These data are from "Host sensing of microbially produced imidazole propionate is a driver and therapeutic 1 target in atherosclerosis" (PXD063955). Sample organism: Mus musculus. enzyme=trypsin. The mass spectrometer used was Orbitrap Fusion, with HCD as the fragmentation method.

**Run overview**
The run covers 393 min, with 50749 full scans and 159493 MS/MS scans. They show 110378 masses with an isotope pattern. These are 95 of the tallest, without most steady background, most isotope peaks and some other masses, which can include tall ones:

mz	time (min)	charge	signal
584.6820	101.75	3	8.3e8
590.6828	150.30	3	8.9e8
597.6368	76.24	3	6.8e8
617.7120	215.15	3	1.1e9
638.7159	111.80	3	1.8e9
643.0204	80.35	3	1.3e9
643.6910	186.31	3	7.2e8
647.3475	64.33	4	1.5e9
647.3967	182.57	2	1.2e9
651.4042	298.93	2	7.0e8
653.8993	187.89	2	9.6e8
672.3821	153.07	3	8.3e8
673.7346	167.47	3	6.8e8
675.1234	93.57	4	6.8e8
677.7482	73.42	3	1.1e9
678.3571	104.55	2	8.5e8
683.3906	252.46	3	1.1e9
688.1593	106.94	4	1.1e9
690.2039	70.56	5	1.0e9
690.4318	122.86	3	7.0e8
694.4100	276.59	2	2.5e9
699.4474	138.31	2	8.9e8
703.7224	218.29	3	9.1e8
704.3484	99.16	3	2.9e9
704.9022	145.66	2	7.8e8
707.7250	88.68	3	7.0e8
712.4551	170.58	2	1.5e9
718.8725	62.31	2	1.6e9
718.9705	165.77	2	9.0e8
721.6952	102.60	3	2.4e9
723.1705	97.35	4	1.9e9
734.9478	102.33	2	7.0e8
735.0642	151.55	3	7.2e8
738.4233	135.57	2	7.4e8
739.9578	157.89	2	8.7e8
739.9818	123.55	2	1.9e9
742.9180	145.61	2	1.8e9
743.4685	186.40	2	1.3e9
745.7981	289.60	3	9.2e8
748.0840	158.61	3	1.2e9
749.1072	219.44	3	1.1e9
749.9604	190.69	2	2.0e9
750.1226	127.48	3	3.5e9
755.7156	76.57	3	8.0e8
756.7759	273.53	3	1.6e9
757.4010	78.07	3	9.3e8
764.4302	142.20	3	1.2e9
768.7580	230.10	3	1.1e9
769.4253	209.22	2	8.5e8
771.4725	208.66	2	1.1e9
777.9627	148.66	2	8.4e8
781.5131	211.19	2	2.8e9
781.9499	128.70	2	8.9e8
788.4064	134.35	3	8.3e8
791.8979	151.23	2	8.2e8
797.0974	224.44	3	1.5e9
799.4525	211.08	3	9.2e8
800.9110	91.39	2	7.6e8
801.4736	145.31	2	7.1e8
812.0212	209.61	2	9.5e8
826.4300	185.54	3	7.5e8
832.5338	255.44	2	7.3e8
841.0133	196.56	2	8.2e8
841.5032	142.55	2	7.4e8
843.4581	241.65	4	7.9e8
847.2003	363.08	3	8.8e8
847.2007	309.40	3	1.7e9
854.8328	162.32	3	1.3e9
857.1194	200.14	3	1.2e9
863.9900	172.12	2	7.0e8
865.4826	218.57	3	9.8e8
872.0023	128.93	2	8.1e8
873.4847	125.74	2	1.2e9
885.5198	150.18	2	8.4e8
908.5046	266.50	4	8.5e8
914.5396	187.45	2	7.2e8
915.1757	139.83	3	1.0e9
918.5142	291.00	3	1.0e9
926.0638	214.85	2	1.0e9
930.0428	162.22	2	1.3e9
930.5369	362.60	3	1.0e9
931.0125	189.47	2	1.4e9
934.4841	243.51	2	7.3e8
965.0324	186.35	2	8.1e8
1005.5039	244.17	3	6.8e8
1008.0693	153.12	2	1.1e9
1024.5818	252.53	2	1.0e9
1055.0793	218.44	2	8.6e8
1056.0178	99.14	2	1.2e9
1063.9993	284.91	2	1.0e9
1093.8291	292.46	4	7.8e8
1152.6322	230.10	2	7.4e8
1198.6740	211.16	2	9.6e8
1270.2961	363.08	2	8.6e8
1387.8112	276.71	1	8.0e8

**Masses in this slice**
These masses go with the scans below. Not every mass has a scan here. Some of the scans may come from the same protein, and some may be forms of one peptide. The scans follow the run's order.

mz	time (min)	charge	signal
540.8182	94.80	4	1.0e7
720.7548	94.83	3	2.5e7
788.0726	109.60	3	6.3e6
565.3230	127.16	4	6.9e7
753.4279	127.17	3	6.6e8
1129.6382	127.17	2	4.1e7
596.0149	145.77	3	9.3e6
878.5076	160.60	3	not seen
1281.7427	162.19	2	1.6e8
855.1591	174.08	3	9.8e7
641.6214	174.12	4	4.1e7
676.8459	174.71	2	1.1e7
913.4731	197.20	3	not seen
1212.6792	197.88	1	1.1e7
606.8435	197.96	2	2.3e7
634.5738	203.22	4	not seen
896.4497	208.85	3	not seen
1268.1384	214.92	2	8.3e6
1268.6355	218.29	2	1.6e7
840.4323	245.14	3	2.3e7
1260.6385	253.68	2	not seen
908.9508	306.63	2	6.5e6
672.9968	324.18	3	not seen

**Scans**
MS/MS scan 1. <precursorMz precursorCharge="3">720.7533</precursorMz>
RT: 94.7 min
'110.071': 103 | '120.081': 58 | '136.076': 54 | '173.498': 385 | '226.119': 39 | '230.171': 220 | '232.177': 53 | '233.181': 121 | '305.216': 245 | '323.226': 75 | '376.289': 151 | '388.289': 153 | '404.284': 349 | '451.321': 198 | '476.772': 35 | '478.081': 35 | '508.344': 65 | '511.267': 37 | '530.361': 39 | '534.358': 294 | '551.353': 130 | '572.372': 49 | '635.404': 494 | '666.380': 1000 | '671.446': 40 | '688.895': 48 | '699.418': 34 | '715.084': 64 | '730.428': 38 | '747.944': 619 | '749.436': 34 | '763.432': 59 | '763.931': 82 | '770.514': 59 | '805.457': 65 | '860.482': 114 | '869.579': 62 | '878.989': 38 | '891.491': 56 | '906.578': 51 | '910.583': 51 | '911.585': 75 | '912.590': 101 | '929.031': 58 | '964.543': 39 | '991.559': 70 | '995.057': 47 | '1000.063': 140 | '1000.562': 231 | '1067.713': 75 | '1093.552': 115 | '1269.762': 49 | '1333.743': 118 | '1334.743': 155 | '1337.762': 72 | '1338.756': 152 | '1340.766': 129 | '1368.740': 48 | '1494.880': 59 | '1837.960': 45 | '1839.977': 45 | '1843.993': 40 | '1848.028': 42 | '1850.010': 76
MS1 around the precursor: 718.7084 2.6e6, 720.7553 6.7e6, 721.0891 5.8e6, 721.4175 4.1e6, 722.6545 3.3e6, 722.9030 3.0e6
ID: [TMTpro]-VFDPQSDK[TMTpro]PSK[TMTpro]
Chance of being right: 99%
Labelled peaks: 666.380 (b3), 747.944 (y8²⁺), 635.404 (y3), 404.284 (b1), 534.358 (y4²⁺), 305.216 (intact tag), 451.321 (y1), 376.289 (a1), 551.353 (b2), 1093.552 (b7), 860.482 (internal PQSDK[TMTpro]), 1067.713 (y4), 805.457 (y9²⁺), 715.084 (precursor-NH3³⁺), 1494.880 (y8), 763.432 (b4), 120.081 (immonium F), 891.491 (b5), 1269.762 (y6), 530.361 (internal K[TMTpro]P), 226.119 (internal PQ), 878.989 (y10²⁺), 699.418 (y7²⁺)

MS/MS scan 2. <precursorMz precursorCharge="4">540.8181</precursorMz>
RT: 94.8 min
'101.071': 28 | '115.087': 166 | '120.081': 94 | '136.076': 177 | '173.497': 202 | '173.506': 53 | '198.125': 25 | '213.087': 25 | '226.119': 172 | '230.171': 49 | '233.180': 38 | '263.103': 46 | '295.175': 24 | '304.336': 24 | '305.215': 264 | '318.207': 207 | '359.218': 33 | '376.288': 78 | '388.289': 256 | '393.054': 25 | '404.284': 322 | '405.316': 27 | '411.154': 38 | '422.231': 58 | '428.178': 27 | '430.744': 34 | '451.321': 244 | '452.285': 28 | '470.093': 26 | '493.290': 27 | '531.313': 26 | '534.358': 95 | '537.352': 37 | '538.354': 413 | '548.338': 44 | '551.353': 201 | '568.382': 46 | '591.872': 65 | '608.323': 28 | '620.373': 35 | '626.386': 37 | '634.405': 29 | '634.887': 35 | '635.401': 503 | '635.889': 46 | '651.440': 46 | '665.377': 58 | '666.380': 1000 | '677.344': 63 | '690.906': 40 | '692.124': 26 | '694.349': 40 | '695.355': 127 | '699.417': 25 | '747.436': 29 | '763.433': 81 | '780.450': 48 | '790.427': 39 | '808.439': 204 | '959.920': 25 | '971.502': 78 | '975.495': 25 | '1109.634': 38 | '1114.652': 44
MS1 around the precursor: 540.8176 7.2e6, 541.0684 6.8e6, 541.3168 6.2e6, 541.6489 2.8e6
The same neutral mass as scan 1, at another charge and at about the same time. Recurring here: that scan's b1, b2, b3, b4, y1, y3, y4²⁺ and y7²⁺.
ID: [TMTpro]-VFDPQSDK[TMTpro]PSK[TMTpro]
Chance of being right: 99%
Labelled peaks: 666.380 (b3), 635.401 (y3), 538.354 (y2), 404.284 (b1), 305.215 (intact tag), 451.321 (y1), 318.207 (y3²⁺), 551.353 (b2), 226.119 (internal PQ), 534.358 (y4²⁺), 120.081 (immonium F), 763.433 (b4), 376.288 (a1), 591.872 (y5²⁺), 263.103 (internal FD), 548.338 (internal DK[TMTpro]), 690.906 (y7-NH3²⁺), 626.386 (y6-H2O²⁺), 101.071 (immonium Q), 428.178 (internal DPQS), 198.125 (internal PQ-CO), 213.087 (internal DP), 699.417 (y7²⁺)
Probable second peptide in the scan: [TMTpro]-ESSSIYISK[TMTpro]/3 at m/z 541.31, with 608.323 (b3), 651.440 (y3), 695.355 (b4), 808.439 (b5), 971.502 (b6)

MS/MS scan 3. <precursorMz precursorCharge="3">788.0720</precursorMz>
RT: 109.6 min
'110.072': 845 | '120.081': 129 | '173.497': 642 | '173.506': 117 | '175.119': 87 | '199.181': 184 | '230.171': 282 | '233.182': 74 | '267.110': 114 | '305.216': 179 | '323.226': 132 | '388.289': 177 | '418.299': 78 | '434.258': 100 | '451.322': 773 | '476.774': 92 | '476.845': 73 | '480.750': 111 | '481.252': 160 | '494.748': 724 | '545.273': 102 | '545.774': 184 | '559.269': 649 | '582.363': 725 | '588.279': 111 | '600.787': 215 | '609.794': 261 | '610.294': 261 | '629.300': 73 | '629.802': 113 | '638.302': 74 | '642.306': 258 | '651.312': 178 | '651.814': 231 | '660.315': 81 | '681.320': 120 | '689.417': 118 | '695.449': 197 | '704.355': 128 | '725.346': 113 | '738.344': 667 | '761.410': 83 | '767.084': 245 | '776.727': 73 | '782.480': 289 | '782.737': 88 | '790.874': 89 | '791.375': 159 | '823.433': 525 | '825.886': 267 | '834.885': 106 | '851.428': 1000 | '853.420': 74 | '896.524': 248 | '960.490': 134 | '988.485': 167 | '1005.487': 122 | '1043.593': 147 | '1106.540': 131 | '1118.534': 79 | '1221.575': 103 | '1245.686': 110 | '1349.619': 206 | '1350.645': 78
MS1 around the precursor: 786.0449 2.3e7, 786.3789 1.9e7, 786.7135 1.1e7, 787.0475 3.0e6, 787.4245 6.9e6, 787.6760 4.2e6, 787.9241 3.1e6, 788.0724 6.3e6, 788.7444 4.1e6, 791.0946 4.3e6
ID: [TMTpro]-ESC[Carbamidomethyl]GIHETTFNSIMK[TMTpro]
Chance of being right: 99%
Labelled peaks: 851.428 (b5), 110.072 (immonium H), 451.322 (y1), 582.363 (y2), 494.748 (b6²⁺), 738.344 (b4), 559.269 (b7²⁺), 823.433 (a5), 782.480 (y4), 610.294 (b8²⁺ isotope), 609.794 (b8²⁺), 896.524 (y5), 651.814 (b9-H2O²⁺ isotope), 600.787 (b8-H2O²⁺), 695.449 (y3), 305.216 (intact tag), 651.312 (b9-H2O²⁺), 988.485 (b6), 791.375 (b11²⁺ isotope), 1043.593 (y6), 960.490 (a6), 120.081 (immonium F), 681.320 (b3), 267.110 (internal HE), 1245.686 (y8), 434.258 (b1), 790.874 (b11²⁺), 660.315 (b9²⁺)

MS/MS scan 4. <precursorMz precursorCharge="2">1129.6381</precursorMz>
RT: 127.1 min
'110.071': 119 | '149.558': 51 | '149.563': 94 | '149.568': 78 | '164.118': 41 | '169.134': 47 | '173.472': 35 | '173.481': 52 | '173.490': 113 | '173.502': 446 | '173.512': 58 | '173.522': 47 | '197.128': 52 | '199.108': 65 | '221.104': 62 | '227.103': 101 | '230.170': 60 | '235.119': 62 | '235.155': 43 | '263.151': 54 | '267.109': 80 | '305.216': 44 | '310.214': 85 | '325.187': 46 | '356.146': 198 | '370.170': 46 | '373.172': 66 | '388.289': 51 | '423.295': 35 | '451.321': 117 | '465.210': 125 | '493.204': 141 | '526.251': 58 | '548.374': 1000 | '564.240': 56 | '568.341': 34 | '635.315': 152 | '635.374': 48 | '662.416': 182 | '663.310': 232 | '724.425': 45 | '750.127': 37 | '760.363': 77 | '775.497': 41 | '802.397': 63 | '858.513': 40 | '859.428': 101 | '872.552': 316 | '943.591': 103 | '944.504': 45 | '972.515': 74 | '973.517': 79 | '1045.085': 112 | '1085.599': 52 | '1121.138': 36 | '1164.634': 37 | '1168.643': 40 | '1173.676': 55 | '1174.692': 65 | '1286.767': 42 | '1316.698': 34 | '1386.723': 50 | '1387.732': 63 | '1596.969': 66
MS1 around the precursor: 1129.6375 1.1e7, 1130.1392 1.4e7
ID: VAPEEHPVLLTEAPLNPK[TMTpro]
Chance of being right: 99%
Labelled peaks: 548.374 (y2), 872.552 (y5), 663.310 (b6), 356.146 (internal PEE), 662.416 (y3), 635.315 (a6), 493.204 (internal PEEH), 110.071 (immonium H), 451.321 (y1), 943.591 (y6), 859.428 (b8), 227.103 (internal PE), 310.214 (internal PVL), 267.109 (internal EH), 973.517 (b9 isotope), 760.363 (b7), 972.515 (b9), 199.108 (internal PE-CO), 1387.732 (b13 isotope), 235.119 (internal HP), 526.251 (b5), 1173.676 (y8), 197.128 (internal PV), 1085.599 (b10), 1386.723 (b13), 635.374 (y9-NH3²⁺), 169.134 (internal PV-CO), 325.187 (internal PLN), 305.216 (intact tag), 1286.767 (y9), 775.497 (y4), 858.513 (y13-NH3²⁺), 1168.643 (b11-H2O), 1121.138 (precursor-NH3²⁺), 423.295 (internal PVLL)

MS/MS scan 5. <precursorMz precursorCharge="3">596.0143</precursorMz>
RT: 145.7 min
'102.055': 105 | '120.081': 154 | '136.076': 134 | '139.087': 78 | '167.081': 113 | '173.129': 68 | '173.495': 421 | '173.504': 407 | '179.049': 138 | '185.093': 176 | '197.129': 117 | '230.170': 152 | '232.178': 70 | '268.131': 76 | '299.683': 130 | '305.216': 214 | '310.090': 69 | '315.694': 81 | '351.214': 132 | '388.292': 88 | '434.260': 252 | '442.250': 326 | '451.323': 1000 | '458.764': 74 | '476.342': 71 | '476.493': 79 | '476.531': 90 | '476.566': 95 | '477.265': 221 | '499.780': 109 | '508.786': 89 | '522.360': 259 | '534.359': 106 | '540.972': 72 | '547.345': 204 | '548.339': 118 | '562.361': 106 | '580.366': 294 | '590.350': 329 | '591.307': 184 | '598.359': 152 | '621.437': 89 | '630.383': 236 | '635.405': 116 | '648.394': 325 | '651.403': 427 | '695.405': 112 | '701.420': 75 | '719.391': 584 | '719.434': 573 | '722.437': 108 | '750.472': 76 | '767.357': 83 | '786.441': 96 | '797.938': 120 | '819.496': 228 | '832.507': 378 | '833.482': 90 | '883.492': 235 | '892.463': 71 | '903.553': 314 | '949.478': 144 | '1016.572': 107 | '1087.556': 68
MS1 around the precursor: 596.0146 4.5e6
ID: [TMTpro]-EITALAPSTM[Oxidation]K[TMTpro]
Chance of being right: 99%
Labelled peaks: 451.323 (y1), 719.434 (b4), 832.507 (b5), 442.250 (y5²⁺), 648.394 (b3), 903.553 (b6), 434.260 (b1), 630.383 (b3-H2O), 883.492 (y5), 819.496 (y5-CH4SO), 305.216 (intact tag), 547.345 (b2), 598.359 (y2), 299.683 (y2²⁺), 635.405 (y3-CH4SO), 722.437 (y4-CH4SO), 534.359 (y2-CH4SO), 102.055 (immonium E), 786.441 (y4), 701.420 (b4-H2O)

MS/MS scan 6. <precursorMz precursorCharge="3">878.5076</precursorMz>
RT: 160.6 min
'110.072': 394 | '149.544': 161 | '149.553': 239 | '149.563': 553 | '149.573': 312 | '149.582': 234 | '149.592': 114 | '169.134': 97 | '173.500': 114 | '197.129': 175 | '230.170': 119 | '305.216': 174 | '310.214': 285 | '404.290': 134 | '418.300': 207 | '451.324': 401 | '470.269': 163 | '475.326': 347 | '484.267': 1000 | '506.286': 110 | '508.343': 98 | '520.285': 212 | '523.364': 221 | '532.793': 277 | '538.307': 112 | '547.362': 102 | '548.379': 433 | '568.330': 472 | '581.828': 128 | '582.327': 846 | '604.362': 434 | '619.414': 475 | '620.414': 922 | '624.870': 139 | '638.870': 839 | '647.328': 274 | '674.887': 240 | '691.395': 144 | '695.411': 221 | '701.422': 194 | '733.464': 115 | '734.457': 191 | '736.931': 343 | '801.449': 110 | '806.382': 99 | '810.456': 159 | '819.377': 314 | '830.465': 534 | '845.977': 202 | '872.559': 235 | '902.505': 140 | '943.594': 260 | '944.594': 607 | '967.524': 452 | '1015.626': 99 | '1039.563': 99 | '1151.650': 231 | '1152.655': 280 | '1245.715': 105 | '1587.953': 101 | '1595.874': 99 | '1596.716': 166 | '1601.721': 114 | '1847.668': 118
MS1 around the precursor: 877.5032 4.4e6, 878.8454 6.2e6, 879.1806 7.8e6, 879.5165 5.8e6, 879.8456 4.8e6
ID: [TMTpro]-VAPEEHPVLLTEAPLNPK[TMTpro]A
Chance of being right: 98%
Labelled peaks: 484.267 (b6²⁺), 582.327 (b8²⁺), 638.870 (b9²⁺), 830.465 (b5), 619.414 (y3), 967.524 (b6), 110.072 (immonium H), 475.326 (b2), 736.931 (b11-H2O²⁺), 310.214 (y3²⁺), 532.793 (b7²⁺), 943.594 (y6), 695.411 (b10²⁺), 845.977 (b13²⁺), 701.422 (b4), 197.129 (internal PV), 305.216 (intact tag), 810.456 (b12²⁺), 404.290 (b1), 733.464 (y4), 801.449 (b12-H2O²⁺), 169.134 (internal PV-CO)

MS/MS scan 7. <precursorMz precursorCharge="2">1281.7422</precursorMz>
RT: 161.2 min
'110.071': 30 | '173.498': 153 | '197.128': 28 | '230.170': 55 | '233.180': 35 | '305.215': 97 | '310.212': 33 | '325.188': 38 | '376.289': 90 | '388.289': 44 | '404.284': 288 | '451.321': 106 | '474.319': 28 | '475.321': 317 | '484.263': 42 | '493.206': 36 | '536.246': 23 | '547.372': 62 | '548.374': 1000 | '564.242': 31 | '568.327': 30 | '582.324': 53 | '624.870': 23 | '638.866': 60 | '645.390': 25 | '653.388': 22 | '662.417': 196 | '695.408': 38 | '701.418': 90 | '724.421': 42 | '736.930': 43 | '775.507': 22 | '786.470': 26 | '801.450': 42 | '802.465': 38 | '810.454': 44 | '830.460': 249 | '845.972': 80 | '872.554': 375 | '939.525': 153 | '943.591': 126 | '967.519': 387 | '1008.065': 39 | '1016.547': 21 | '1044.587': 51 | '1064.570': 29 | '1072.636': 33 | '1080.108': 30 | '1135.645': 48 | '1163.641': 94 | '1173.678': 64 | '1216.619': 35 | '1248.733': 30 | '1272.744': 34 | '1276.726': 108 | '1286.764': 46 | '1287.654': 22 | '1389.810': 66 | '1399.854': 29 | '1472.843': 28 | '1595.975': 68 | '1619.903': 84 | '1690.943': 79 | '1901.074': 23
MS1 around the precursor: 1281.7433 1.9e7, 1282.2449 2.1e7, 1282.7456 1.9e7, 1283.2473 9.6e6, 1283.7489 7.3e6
Relative to scan 4, this peptide measures about 304.21 Da heavier. The peaks in common include that scan's y1, y2, y3, y4, y5, y6, y8 and y9. Shifted by that mass: scan 4's b5 to 830.460, b6 to 967.519, b7 to 1064.570, b8 to 1163.641, b9 to 1276.726.
ID: [TMTpro]-VAPEEHPVLLTEAPLNPK[TMTpro]
Chance of being right: 99%
Labelled peaks: 548.374 (y2), 967.519 (b6), 872.554 (y5), 475.321 (b2), 404.284 (b1), 830.460 (b5), 662.417 (y3), 939.525 (a6), 943.591 (y6), 1276.726 (b9), 451.321 (y1), 305.215 (intact tag), 1163.641 (b8), 701.418 (b4), 376.289 (a1), 1619.903 (b12), 845.972 (b13²⁺), 1690.943 (b13), 1595.975 (y12), 1389.810 (b10), 1173.678 (y8), 638.866 (b9²⁺), 1044.587 (y16²⁺), 1135.645 (a8), 1286.764 (y9), 810.454 (b12²⁺), 736.930 (b11-H2O²⁺), 801.450 (b12-H2O²⁺), 1008.065 (b16²⁺), 802.465 (a5), 695.408 (b10²⁺), 325.188 (internal PLN), 493.206 (internal PEEH), 1272.744 (precursor-H2O²⁺), 310.212 (internal PVL), 1072.636 (y7), 110.071 (immonium H), 1248.733 (a9), 1080.108 (y17²⁺), 1399.854 (y10), 1064.570 (b7), 197.128 (internal PV), 1472.843 (b11-H2O), 645.390 (y3-NH3), 1901.074 (b15), 653.388 (internal PVLLTE), 775.507 (y4)

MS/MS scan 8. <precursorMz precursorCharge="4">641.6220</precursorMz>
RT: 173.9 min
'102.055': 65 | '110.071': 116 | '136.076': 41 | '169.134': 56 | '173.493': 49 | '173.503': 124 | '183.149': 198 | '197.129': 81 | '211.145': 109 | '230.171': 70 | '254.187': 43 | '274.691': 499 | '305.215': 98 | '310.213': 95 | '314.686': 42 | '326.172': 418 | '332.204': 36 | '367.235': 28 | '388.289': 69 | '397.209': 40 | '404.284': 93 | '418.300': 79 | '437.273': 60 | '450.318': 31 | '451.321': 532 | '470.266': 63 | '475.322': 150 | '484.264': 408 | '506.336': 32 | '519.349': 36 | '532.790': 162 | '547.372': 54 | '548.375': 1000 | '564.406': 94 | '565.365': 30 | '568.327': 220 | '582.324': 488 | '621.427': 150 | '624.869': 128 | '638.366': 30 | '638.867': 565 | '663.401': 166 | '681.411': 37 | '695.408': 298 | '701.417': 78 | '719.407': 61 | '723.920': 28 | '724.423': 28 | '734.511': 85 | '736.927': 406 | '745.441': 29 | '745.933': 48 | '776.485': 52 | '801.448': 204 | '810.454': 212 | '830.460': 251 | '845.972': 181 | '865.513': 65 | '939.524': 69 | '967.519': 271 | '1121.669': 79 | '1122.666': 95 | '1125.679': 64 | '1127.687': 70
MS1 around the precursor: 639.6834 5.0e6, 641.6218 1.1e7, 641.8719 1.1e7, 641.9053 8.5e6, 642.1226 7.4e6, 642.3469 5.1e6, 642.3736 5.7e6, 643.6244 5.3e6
Compared with scan 7, the neutral mass is about 0.99 Da heavier. Shared peaks include that scan's b5, b6, b9²⁺, b10²⁺, b12²⁺, b13²⁺, y1 and y2. Shifted by that mass: scan 7's y3 to 663.401, y4 to 776.485.
ID: [TMTpro]-VAPEEHPVLLTEAPLN[Deamidated]PK[TMTpro]
Chance of being right: 99%
Labelled peaks: 548.375 (y2), 638.867 (b9²⁺), 451.321 (y1), 274.691 (y2²⁺), 582.324 (b8²⁺), 326.172 (internal PLN[Deamidated]), 484.264 (b6²⁺), 736.927 (b11-H2O²⁺), 695.408 (b10²⁺), 967.519 (b6), 830.460 (b5), 810.454 (b12²⁺), 801.448 (b12-H2O²⁺), 183.149 (internal PL-CO), 845.972 (b13²⁺), 663.401 (y3), 532.790 (b7²⁺), 475.322 (b2), 110.071 (immonium H), 211.145 (internal PL), 305.215 (intact tag), 310.213 (internal PVL), 404.284 (b1), 197.129 (internal PV), 701.417 (b4), 939.524 (a6), 102.055 (immonium E), 437.273 (y5²⁺), 169.134 (internal PV-CO), 776.485 (y4), 745.933 (b11²⁺), 397.209 (internal APLN[Deamidated]), 332.204 (y3²⁺)

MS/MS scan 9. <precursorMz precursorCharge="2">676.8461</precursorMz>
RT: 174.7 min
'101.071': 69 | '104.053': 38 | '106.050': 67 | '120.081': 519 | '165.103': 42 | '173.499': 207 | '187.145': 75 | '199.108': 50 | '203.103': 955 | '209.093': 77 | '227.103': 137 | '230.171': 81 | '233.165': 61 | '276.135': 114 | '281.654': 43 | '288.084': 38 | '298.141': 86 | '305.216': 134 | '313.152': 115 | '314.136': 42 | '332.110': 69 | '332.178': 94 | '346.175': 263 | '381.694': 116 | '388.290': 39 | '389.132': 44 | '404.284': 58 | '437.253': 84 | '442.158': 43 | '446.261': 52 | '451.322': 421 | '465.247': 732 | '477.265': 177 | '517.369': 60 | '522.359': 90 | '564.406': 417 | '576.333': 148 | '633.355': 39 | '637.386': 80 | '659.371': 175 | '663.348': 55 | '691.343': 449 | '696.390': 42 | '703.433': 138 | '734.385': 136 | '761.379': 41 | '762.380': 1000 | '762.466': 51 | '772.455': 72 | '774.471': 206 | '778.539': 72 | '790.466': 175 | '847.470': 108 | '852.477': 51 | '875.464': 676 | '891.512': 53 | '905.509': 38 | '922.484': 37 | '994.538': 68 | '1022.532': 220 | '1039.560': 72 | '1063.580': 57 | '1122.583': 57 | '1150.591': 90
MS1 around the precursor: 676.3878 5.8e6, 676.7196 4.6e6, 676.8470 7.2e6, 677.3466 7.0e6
ID: [TMTpro]-C[Carbamidomethyl]PEALFQPS
Chance of being right: 65%
Not ruled out: [TMTpro]-C[Carbamidomethyl]PEAIFQPS [35%]
Labelled peaks (top candidate): 762.380 (b4), 203.103 (y2), 465.247 (b1), 875.464 (b5), 120.081 (immonium F), 691.343 (b3), 1022.532 (b6), 227.103 (internal PE), 734.385 (a4), 305.216 (intact tag), 313.152 (y3-H2O), 276.135 (internal FQ), 847.470 (a5), 1150.591 (b7), 298.141 (internal PEA), 437.253 (a1), 209.093 (internal PE-H2O), 101.071 (immonium Q), 994.538 (a6), 106.050 (y1), 663.348 (a3), 199.108 (internal PE-CO), 314.136 (y3-NH3)

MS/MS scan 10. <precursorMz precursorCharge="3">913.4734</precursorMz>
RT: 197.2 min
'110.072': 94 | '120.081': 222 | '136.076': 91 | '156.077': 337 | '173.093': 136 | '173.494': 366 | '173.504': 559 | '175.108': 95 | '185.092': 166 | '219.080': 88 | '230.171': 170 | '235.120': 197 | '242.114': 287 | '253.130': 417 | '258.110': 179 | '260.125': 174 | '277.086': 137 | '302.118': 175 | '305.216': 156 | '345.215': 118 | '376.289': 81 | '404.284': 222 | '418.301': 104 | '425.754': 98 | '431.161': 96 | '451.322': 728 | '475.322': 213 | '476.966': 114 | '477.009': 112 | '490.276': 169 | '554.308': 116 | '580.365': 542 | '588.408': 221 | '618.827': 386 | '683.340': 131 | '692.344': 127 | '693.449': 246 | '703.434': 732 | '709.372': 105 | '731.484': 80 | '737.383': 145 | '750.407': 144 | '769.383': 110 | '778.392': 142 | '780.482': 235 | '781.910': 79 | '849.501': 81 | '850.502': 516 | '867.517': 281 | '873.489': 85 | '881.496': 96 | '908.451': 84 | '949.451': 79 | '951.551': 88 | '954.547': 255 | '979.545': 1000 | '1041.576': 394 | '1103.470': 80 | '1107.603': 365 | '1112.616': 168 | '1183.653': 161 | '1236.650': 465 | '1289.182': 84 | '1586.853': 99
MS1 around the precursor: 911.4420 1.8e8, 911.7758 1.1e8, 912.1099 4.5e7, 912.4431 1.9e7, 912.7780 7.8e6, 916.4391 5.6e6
ID: [TMTpro]-VALDFEQEM[Oxidation]ATAASSSSLEK[TMTpro]
Chance of being right: 99%
Labelled peaks: 979.545 (b6), 703.434 (b4), 451.322 (y1), 580.365 (y2), 850.502 (b5), 1236.650 (b8), 1041.576 (y7), 1107.603 (b7), 867.517 (y5), 954.547 (y6), 693.449 (y3), 780.482 (y4), 404.284 (b1), 120.081 (immonium F), 588.408 (b3), 475.322 (b2), 258.110 (internal EQ), 1112.616 (y8), 1183.653 (y9), 305.216 (intact tag), 277.086 (internal EM[Oxidation]), 173.093 (internal AT), 219.080 (internal M[Oxidation]A), 951.551 (a6), 849.501 (y5-H2O), 376.289 (a1)

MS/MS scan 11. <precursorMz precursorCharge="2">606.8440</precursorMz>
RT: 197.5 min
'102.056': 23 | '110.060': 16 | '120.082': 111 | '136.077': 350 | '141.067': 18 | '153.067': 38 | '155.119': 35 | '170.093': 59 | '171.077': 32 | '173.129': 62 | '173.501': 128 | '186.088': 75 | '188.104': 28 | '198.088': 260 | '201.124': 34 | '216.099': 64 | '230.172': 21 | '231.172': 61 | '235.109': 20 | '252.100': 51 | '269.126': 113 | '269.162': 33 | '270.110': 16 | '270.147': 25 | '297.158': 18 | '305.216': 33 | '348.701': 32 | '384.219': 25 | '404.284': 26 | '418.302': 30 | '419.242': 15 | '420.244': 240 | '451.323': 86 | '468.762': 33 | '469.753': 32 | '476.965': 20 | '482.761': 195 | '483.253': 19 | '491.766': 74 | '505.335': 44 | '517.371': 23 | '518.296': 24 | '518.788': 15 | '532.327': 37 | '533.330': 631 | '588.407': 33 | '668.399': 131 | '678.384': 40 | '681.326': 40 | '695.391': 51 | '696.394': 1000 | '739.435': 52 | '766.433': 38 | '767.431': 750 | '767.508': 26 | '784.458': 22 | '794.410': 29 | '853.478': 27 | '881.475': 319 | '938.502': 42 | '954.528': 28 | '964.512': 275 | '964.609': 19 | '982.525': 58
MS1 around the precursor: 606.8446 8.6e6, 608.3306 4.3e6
ID: [TMTpro]-DLYANTVL
Chance of being right: 99%
Labelled peaks: 696.394 (b3), 767.431 (b4), 533.330 (b2), 136.077 (immonium Y), 881.475 (b5), 964.512 (b6-H2O), 198.088 (internal NT-H2O), 420.244 (b1), 668.399 (a3), 186.088 (internal AN), 216.099 (internal NT), 173.129 (internal TV-CO), 231.172 (y2), 982.525 (b6), 739.435 (a4), 505.335 (a2), 678.384 (b3-H2O), 201.124 (internal TV), 305.216 (intact tag), 188.104 (internal NT-CO), 954.528 (a6), 853.478 (a5), 235.109 (internal YA)

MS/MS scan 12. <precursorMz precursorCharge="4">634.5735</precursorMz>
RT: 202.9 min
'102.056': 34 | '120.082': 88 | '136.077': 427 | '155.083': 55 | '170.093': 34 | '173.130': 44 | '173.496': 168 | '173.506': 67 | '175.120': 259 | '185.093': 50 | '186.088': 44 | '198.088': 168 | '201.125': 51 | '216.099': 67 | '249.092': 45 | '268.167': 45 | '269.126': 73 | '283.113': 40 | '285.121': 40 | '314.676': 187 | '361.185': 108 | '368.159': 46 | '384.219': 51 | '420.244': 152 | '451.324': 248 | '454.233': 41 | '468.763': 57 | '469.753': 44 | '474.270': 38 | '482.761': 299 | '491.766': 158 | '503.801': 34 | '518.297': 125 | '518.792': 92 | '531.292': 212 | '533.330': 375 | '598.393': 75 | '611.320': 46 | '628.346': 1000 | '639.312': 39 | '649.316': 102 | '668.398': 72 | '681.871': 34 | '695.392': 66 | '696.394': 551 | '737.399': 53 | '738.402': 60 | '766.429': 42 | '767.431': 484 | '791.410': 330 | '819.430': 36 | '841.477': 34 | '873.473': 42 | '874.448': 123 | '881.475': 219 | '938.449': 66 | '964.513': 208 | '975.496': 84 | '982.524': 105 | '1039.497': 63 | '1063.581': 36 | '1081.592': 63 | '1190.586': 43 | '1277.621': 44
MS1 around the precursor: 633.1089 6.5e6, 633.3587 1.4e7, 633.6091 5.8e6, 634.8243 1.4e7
ID: [TMTpro]-DLYANTVLSGGTTM[Oxidation]YPGIADR
Chance of being right: 50%
Not ruled out: [TMTpro]-DLYANTVLSGGTTM[Oxidation]YPGLADR [50%]
Labelled peaks (top candidate): 628.346 (y6), 696.394 (b3), 767.431 (b4), 136.077 (immonium Y), 533.330 (b2), 791.410 (y7), 175.120 (y1), 881.475 (b5), 531.292 (y5), 964.513 (b6-H2O), 314.676 (y6²⁺), 198.088 (internal NT-H2O), 420.244 (b1), 874.448 (y8-CH4SO), 361.185 (y3), 982.524 (b6), 975.496 (y9-CH4SO), 668.398 (a3), 216.099 (internal NT), 938.449 (y8), 1081.592 (b7), 1039.497 (y9), 155.083 (internal PG), 201.125 (internal TV), 611.320 (y6-NH3), 249.092 (internal TM[Oxidation]), 268.167 (internal PGI), 173.130 (internal TV-CO), 186.088 (internal AN), 1277.621 (y13-CH4SO), 1190.586 (y12-CH4SO), 454.233 (internal PGIAD), 474.270 (y4), 1063.581 (b7-H2O)

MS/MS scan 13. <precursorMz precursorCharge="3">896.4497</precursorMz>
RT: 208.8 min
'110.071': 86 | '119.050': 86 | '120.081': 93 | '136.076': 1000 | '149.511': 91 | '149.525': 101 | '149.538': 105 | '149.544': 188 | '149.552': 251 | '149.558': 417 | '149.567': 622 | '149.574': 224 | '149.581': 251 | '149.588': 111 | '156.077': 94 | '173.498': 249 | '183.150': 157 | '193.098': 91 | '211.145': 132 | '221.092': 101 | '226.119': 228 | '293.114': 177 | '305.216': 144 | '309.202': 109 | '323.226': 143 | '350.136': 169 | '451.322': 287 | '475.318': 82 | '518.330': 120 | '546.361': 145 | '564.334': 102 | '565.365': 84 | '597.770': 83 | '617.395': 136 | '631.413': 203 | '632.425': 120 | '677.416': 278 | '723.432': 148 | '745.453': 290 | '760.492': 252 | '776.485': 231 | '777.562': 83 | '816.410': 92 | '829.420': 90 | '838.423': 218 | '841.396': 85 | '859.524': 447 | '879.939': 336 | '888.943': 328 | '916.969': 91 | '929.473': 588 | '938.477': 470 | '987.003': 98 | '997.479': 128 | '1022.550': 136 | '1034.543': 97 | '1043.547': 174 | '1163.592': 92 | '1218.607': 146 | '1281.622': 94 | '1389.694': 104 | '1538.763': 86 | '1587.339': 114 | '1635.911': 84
ID: [TMTpro]-TTGIVMDSGDGVTHTVPIYEGYA
Chance of being right: 99%
Labelled peaks: 136.076 (immonium Y), 929.473 (b16-H2O²⁺), 938.477 (b16²⁺), 879.939 (b15-H2O²⁺), 888.943 (b15²⁺), 677.416 (b4), 776.485 (b5), 838.423 (b14²⁺), 1043.547 (b18²⁺), 350.136 (internal YEG), 305.216 (intact tag), 1022.550 (b7), 564.334 (b3), 987.003 (b17²⁺), 1034.543 (b18-H2O²⁺), 1281.622 (b10), 829.420 (b14-H2O²⁺), 1538.763 (b13), 110.071 (immonium H)

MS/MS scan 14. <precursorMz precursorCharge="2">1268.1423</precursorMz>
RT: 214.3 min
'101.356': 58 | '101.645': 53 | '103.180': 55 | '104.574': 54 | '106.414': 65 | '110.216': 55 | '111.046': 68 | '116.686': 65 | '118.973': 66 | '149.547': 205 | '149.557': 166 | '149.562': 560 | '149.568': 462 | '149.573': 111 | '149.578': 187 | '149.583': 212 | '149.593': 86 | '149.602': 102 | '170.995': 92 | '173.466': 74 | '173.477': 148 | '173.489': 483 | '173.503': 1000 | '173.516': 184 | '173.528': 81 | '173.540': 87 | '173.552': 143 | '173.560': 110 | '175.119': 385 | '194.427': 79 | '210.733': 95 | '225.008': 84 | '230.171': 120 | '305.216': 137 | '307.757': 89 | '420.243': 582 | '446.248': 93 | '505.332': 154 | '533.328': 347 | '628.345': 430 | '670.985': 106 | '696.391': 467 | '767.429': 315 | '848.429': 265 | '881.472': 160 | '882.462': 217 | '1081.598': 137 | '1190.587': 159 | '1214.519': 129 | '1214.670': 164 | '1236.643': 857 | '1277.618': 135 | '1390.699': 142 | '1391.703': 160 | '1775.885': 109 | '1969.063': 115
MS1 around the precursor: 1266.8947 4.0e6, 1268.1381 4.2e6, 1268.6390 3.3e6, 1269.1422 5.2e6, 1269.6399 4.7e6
ID: [TMTpro]-DLYANTVLSGGTTM[Oxidation]YPGIADR
Chance of being right: 45%
Not ruled out: [TMTpro]-DLYANTVLSGGTTM[Oxidation]YPGLADR [45%]
Labelled peaks (top candidate): 420.243 (b1), 696.391 (b3), 628.345 (y6), 175.119 (y1), 533.328 (b2), 767.429 (b4), 1391.703 (y14-CH4SO isotope), 881.472 (b5), 1190.587 (y12-CH4SO), 505.332 (a2), 1390.699 (y14-CH4SO), 305.216 (intact tag), 1081.598 (b7), 1277.618 (y13-CH4SO)

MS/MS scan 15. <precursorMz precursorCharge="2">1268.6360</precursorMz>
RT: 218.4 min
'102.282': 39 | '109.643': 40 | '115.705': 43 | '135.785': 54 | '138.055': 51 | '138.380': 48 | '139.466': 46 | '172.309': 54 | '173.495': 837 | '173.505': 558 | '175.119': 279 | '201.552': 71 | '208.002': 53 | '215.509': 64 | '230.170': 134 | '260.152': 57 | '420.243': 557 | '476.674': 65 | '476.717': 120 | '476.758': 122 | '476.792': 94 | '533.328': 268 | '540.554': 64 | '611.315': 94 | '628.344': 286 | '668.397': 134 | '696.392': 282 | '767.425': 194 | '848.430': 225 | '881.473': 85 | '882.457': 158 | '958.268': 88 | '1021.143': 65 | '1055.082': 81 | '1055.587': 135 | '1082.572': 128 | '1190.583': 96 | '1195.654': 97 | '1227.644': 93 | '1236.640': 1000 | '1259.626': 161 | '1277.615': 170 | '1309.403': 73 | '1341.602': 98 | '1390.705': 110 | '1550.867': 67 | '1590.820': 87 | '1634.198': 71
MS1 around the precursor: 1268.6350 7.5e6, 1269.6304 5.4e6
ID: [TMTpro]-DLYAN[Deamidated]TVLSGGTTM[Oxidation]YPGIADR
Chance of being right: 45%
Not ruled out: [TMTpro]-DLYAN[Deamidated]TVLSGGTTM[Oxidation]YPGLADR [45%]
Labelled peaks (top candidate): 1236.640 (precursor-CH4SO²⁺), 420.243 (b1), 628.344 (y6), 696.392 (b3), 175.119 (y1), 533.328 (b2), 767.425 (b4), 1277.615 (y13-CH4SO), 1259.626 (precursor-H2O²⁺), 882.457 (b5), 668.397 (a3), 1082.572 (b7), 1390.705 (y14-CH4SO), 1195.654 (b8), 1190.583 (y12-CH4SO), 611.315 (y6-NH3), 1590.820 (y16-CH4SO)

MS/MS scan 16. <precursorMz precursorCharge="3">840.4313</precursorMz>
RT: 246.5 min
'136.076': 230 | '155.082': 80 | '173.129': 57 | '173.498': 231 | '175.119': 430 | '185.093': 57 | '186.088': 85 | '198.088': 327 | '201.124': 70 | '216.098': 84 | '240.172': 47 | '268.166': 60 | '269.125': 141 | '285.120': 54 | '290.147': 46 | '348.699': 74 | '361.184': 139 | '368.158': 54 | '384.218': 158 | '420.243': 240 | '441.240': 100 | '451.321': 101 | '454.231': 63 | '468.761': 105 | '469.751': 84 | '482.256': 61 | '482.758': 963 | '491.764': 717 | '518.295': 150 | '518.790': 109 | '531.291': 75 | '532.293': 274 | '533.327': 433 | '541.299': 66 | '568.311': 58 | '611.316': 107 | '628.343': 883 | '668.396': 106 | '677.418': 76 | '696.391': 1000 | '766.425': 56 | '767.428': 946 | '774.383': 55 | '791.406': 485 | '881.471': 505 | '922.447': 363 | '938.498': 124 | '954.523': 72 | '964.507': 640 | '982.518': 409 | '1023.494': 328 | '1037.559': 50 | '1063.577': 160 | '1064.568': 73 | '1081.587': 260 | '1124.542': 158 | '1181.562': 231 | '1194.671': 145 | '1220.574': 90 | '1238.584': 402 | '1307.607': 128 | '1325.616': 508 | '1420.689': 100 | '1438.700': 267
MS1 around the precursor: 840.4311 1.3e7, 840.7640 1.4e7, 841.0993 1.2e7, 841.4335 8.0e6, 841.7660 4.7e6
ID: [TMTpro]-DLYANTVLSGGTTMYPGIADR
Chance of being right: 50%
Not ruled out: [TMTpro]-DLYANTVLSGGTTMYPGLADR [50%]
Labelled peaks (top candidate): 696.391 (b3), 767.428 (b4), 628.343 (y6), 964.507 (b6-H2O), 1325.616 (y13), 881.471 (b5), 791.406 (y7), 533.327 (b2), 175.119 (y1), 982.518 (b6), 1238.584 (y12), 922.447 (y8), 1023.494 (y9), 198.088 (internal NT-H2O), 1438.700 (y14), 1081.587 (b7), 420.243 (b1), 1181.562 (y11), 136.076 (immonium Y), 1063.577 (b7-H2O), 1124.542 (y10), 1194.671 (b8), 361.184 (y3), 1307.607 (y13-H2O), 611.316 (y6-NH3), 668.396 (a3), 1420.689 (y14-H2O), 1220.574 (y12-H2O), 186.088 (internal AN), 216.098 (internal NT), 155.082 (internal PG), 531.291 (y5), 1064.568 (b7-NH3), 954.523 (a6), 201.124 (internal TV), 454.231 (internal PGIAD), 268.166 (internal PGI), 173.129 (internal TV-CO), 774.383 (y7-NH3), 290.147 (y2)

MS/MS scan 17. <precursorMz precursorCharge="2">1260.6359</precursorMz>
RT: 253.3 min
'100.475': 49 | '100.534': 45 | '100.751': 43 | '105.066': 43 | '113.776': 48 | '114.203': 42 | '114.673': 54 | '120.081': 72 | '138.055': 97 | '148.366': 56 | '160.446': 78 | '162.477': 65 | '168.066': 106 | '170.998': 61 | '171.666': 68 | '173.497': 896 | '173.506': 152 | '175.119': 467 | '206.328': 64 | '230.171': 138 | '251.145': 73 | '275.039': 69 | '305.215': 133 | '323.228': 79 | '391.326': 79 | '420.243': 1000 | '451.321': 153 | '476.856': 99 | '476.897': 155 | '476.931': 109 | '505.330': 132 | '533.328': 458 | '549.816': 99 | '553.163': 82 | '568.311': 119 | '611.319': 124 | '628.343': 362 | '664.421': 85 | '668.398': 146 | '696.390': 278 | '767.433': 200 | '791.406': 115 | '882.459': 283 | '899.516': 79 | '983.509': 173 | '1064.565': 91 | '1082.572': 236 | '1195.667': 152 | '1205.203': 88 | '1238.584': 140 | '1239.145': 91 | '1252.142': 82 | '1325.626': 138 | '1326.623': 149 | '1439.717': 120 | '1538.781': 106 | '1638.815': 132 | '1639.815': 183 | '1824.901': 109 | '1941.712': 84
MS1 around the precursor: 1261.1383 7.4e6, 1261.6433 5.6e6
ID: [TMTpro]-DLYAN[Deamidated]TVLSGGTTMYPGIADR
Chance of being right: 50%
Not ruled out: [TMTpro]-DLYAN[Deamidated]TVLSGGTTMYPGLADR [50%]
Labelled peaks (top candidate): 420.243 (b1), 175.119 (y1), 533.328 (b2), 628.343 (y6), 882.459 (b5), 696.390 (b3), 1082.572 (b7), 767.433 (b4), 1639.815 (y16 isotope), 983.509 (b6), 1195.667 (b8), 1326.623 (y13 isotope), 668.398 (a3), 1238.584 (y12), 1325.626 (y13), 305.215 (intact tag), 505.330 (a2), 1638.815 (y16), 611.319 (y6-NH3), 791.406 (y7), 1824.901 (y18), 1064.565 (b7-H2O), 1252.142 (precursor-NH3²⁺)

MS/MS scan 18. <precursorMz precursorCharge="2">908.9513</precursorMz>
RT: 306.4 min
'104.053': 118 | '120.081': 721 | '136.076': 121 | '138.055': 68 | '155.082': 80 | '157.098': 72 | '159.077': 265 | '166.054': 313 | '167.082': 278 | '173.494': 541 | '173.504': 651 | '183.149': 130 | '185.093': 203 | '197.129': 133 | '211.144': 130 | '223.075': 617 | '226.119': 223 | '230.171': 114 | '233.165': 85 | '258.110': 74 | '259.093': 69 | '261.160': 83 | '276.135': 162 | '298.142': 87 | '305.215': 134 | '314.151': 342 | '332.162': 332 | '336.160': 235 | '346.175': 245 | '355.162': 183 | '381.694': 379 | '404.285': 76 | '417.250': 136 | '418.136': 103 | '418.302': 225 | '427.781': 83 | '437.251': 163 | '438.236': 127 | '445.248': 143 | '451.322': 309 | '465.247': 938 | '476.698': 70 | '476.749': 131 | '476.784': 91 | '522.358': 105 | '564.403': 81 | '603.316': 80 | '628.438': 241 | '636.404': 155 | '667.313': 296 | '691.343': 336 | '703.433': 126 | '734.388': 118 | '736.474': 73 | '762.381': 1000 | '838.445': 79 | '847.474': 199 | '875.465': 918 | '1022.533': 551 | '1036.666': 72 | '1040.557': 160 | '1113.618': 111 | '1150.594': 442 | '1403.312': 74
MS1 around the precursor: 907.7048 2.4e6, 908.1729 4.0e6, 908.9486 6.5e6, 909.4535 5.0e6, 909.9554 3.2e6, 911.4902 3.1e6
ID: [TMTpro]-C[Carbamidomethyl]PEALFQPSFLGM[Oxidation]
Chance of being right: 99%
Labelled peaks: 762.381 (b4), 465.247 (b1), 875.465 (b5), 120.081 (immonium F), 223.075 (y2), 1022.533 (b6), 1150.594 (b7), 314.151 (internal PSF-H2O), 691.343 (b3), 332.162 (internal PSF), 166.054 (y1), 667.313 (y6), 167.082 (internal PS-H2O), 159.077 (y2-CH4SO), 336.160 (y3), 226.119 (internal QP), 185.093 (internal PS), 847.474 (a5), 437.251 (a1), 276.135 (internal FQ), 445.248 (internal PSFL), 305.215 (intact tag), 104.053 (immonium M), 734.388 (a4), 298.142 (internal PEA), 233.165 (internal LF-CO), 261.160 (internal LF), 603.316 (y6-CH4SO), 157.098 (internal PS-CO)

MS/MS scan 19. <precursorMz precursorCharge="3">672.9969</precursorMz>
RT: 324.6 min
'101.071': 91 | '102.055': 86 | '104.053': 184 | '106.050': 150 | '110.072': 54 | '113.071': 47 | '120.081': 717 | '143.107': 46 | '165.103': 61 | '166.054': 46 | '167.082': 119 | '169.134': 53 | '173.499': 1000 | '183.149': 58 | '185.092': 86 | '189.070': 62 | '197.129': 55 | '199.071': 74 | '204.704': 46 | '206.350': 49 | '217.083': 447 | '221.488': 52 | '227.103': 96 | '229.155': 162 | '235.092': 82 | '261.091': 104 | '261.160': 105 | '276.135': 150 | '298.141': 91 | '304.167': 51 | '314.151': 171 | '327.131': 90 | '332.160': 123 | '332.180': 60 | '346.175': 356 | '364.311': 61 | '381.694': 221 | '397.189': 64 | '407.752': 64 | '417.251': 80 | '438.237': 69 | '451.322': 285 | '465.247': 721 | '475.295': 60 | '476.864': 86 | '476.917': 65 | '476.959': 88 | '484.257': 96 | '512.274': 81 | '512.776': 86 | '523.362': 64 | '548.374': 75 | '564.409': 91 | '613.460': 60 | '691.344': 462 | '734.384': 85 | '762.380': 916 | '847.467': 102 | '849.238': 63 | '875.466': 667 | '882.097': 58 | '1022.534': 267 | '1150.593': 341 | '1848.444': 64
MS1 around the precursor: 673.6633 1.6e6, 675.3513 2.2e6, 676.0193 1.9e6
Relative to scan 18, this peptide measures about 200.08 Da heavier. The peaks in common include that scan's b1, b3, b4, b5, b6 and b7.
ID: [TMTpro]-C[Carbamidomethyl]PEALFQPSFLGMES
Chance of being right: 99%
Labelled peaks: 762.380 (b4), 465.247 (b1), 120.081 (immonium F), 875.466 (b5), 691.344 (b3), 217.083 (y2-H2O), 1150.593 (b7), 1022.534 (b6), 104.053 (immonium M), 314.151 (internal PSF-H2O), 276.135 (internal FQ), 106.050 (y1), 332.160 (internal PSF), 167.082 (internal PS-H2O), 261.160 (internal LF), 261.091 (internal ME), 847.467 (a5), 227.103 (internal PE), 101.071 (immonium Q), 298.141 (internal PEA), 102.055 (immonium E), 185.092 (internal PS), 734.384 (a4), 235.092 (y2), 189.070 (internal GM)

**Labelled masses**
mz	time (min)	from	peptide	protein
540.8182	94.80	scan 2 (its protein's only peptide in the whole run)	[TMTpro]-VFDPQSDK[TMTpro]PSK[TMTpro]	Arpc3 (rests on one peptide)
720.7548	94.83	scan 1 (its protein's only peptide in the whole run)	[TMTpro]-VFDPQSDK[TMTpro]PSK[TMTpro]	Arpc3 (rests on one peptide)
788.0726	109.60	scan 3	[TMTpro]-ESC[Carbamidomethyl]GIHETTFNSIMK[TMTpro]	Actg1 (or a close relative)
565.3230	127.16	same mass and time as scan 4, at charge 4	VAPEEHPVLLTEAPLNPK[TMTpro]	Actg1 (or a close relative)
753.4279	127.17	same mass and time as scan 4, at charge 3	VAPEEHPVLLTEAPLNPK[TMTpro]	Actg1 (or a close relative)
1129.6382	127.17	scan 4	VAPEEHPVLLTEAPLNPK[TMTpro]	Actg1 (or a close relative)
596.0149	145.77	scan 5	[TMTpro]-EITALAPSTM[Oxidation]K[TMTpro]	Actg1 (or a close relative)
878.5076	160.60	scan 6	[TMTpro]-VAPEEHPVLLTEAPLNPK[TMTpro]A	Actg1 (or a close relative)
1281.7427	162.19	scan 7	[TMTpro]-VAPEEHPVLLTEAPLNPK[TMTpro]	Actg1 (or a close relative)
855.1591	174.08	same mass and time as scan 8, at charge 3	[TMTpro]-VAPEEHPVLLTEAPLN[Deamidated]PK[TMTpro]	Actg1 (or a close relative)
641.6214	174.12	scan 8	[TMTpro]-VAPEEHPVLLTEAPLN[Deamidated]PK[TMTpro]	Actg1 (or a close relative)
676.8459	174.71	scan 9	[TMTpro]-C[Carbamidomethyl]PEALFQPS (I or L uncertain)	Actg1 (or a close relative)
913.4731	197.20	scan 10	[TMTpro]-VALDFEQEM[Oxidation]ATAASSSSLEK[TMTpro]	Actg1 (or a close relative)
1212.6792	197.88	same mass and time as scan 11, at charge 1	[TMTpro]-DLYANTVL	Actg1 (or a close relative)
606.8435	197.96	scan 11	[TMTpro]-DLYANTVL	Actg1 (or a close relative)
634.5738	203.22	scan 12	[TMTpro]-DLYANTVLSGGTTM[Oxidation]YPGIADR (I or L uncertain)	Actg1 (or a close relative)
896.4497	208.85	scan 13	[TMTpro]-TTGIVMDSGDGVTHTVPIYEGYA	Actg1 (or a close relative)
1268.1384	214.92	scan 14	[TMTpro]-DLYANTVLSGGTTM[Oxidation]YPGIADR (I or L uncertain)	Actg1 (or a close relative)
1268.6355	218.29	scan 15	[TMTpro]-DLYAN[Deamidated]TVLSGGTTM[Oxidation]YPGIADR (I or L uncertain)	Actg1 (or a close relative)
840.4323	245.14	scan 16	[TMTpro]-DLYANTVLSGGTTMYPGIADR (I or L uncertain)	Actg1 (or a close relative)
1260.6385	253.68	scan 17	[TMTpro]-DLYAN[Deamidated]TVLSGGTTMYPGIADR (I or L uncertain)	Actg1 (or a close relative)
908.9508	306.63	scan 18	[TMTpro]-C[Carbamidomethyl]PEALFQPSFLGM[Oxidation]	Actg1 (or a close relative)
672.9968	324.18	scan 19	[TMTpro]-C[Carbamidomethyl]PEALFQPSFLGMES	Actg1 (or a close relative)

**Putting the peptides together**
- Scans 3, 4, 5, 6, 7, 8, 9, 10, 11, 12, 13, 14, 15, 16, 17, 18 and 19: 11 peptides of Actin, cytoplasmic 2 (Actg1, P63260). These scans cover residues 96-114, 148-170, 219-238, 257-284, 292-312 and 316-326 of its 375 residues. Each could also come from a close relative.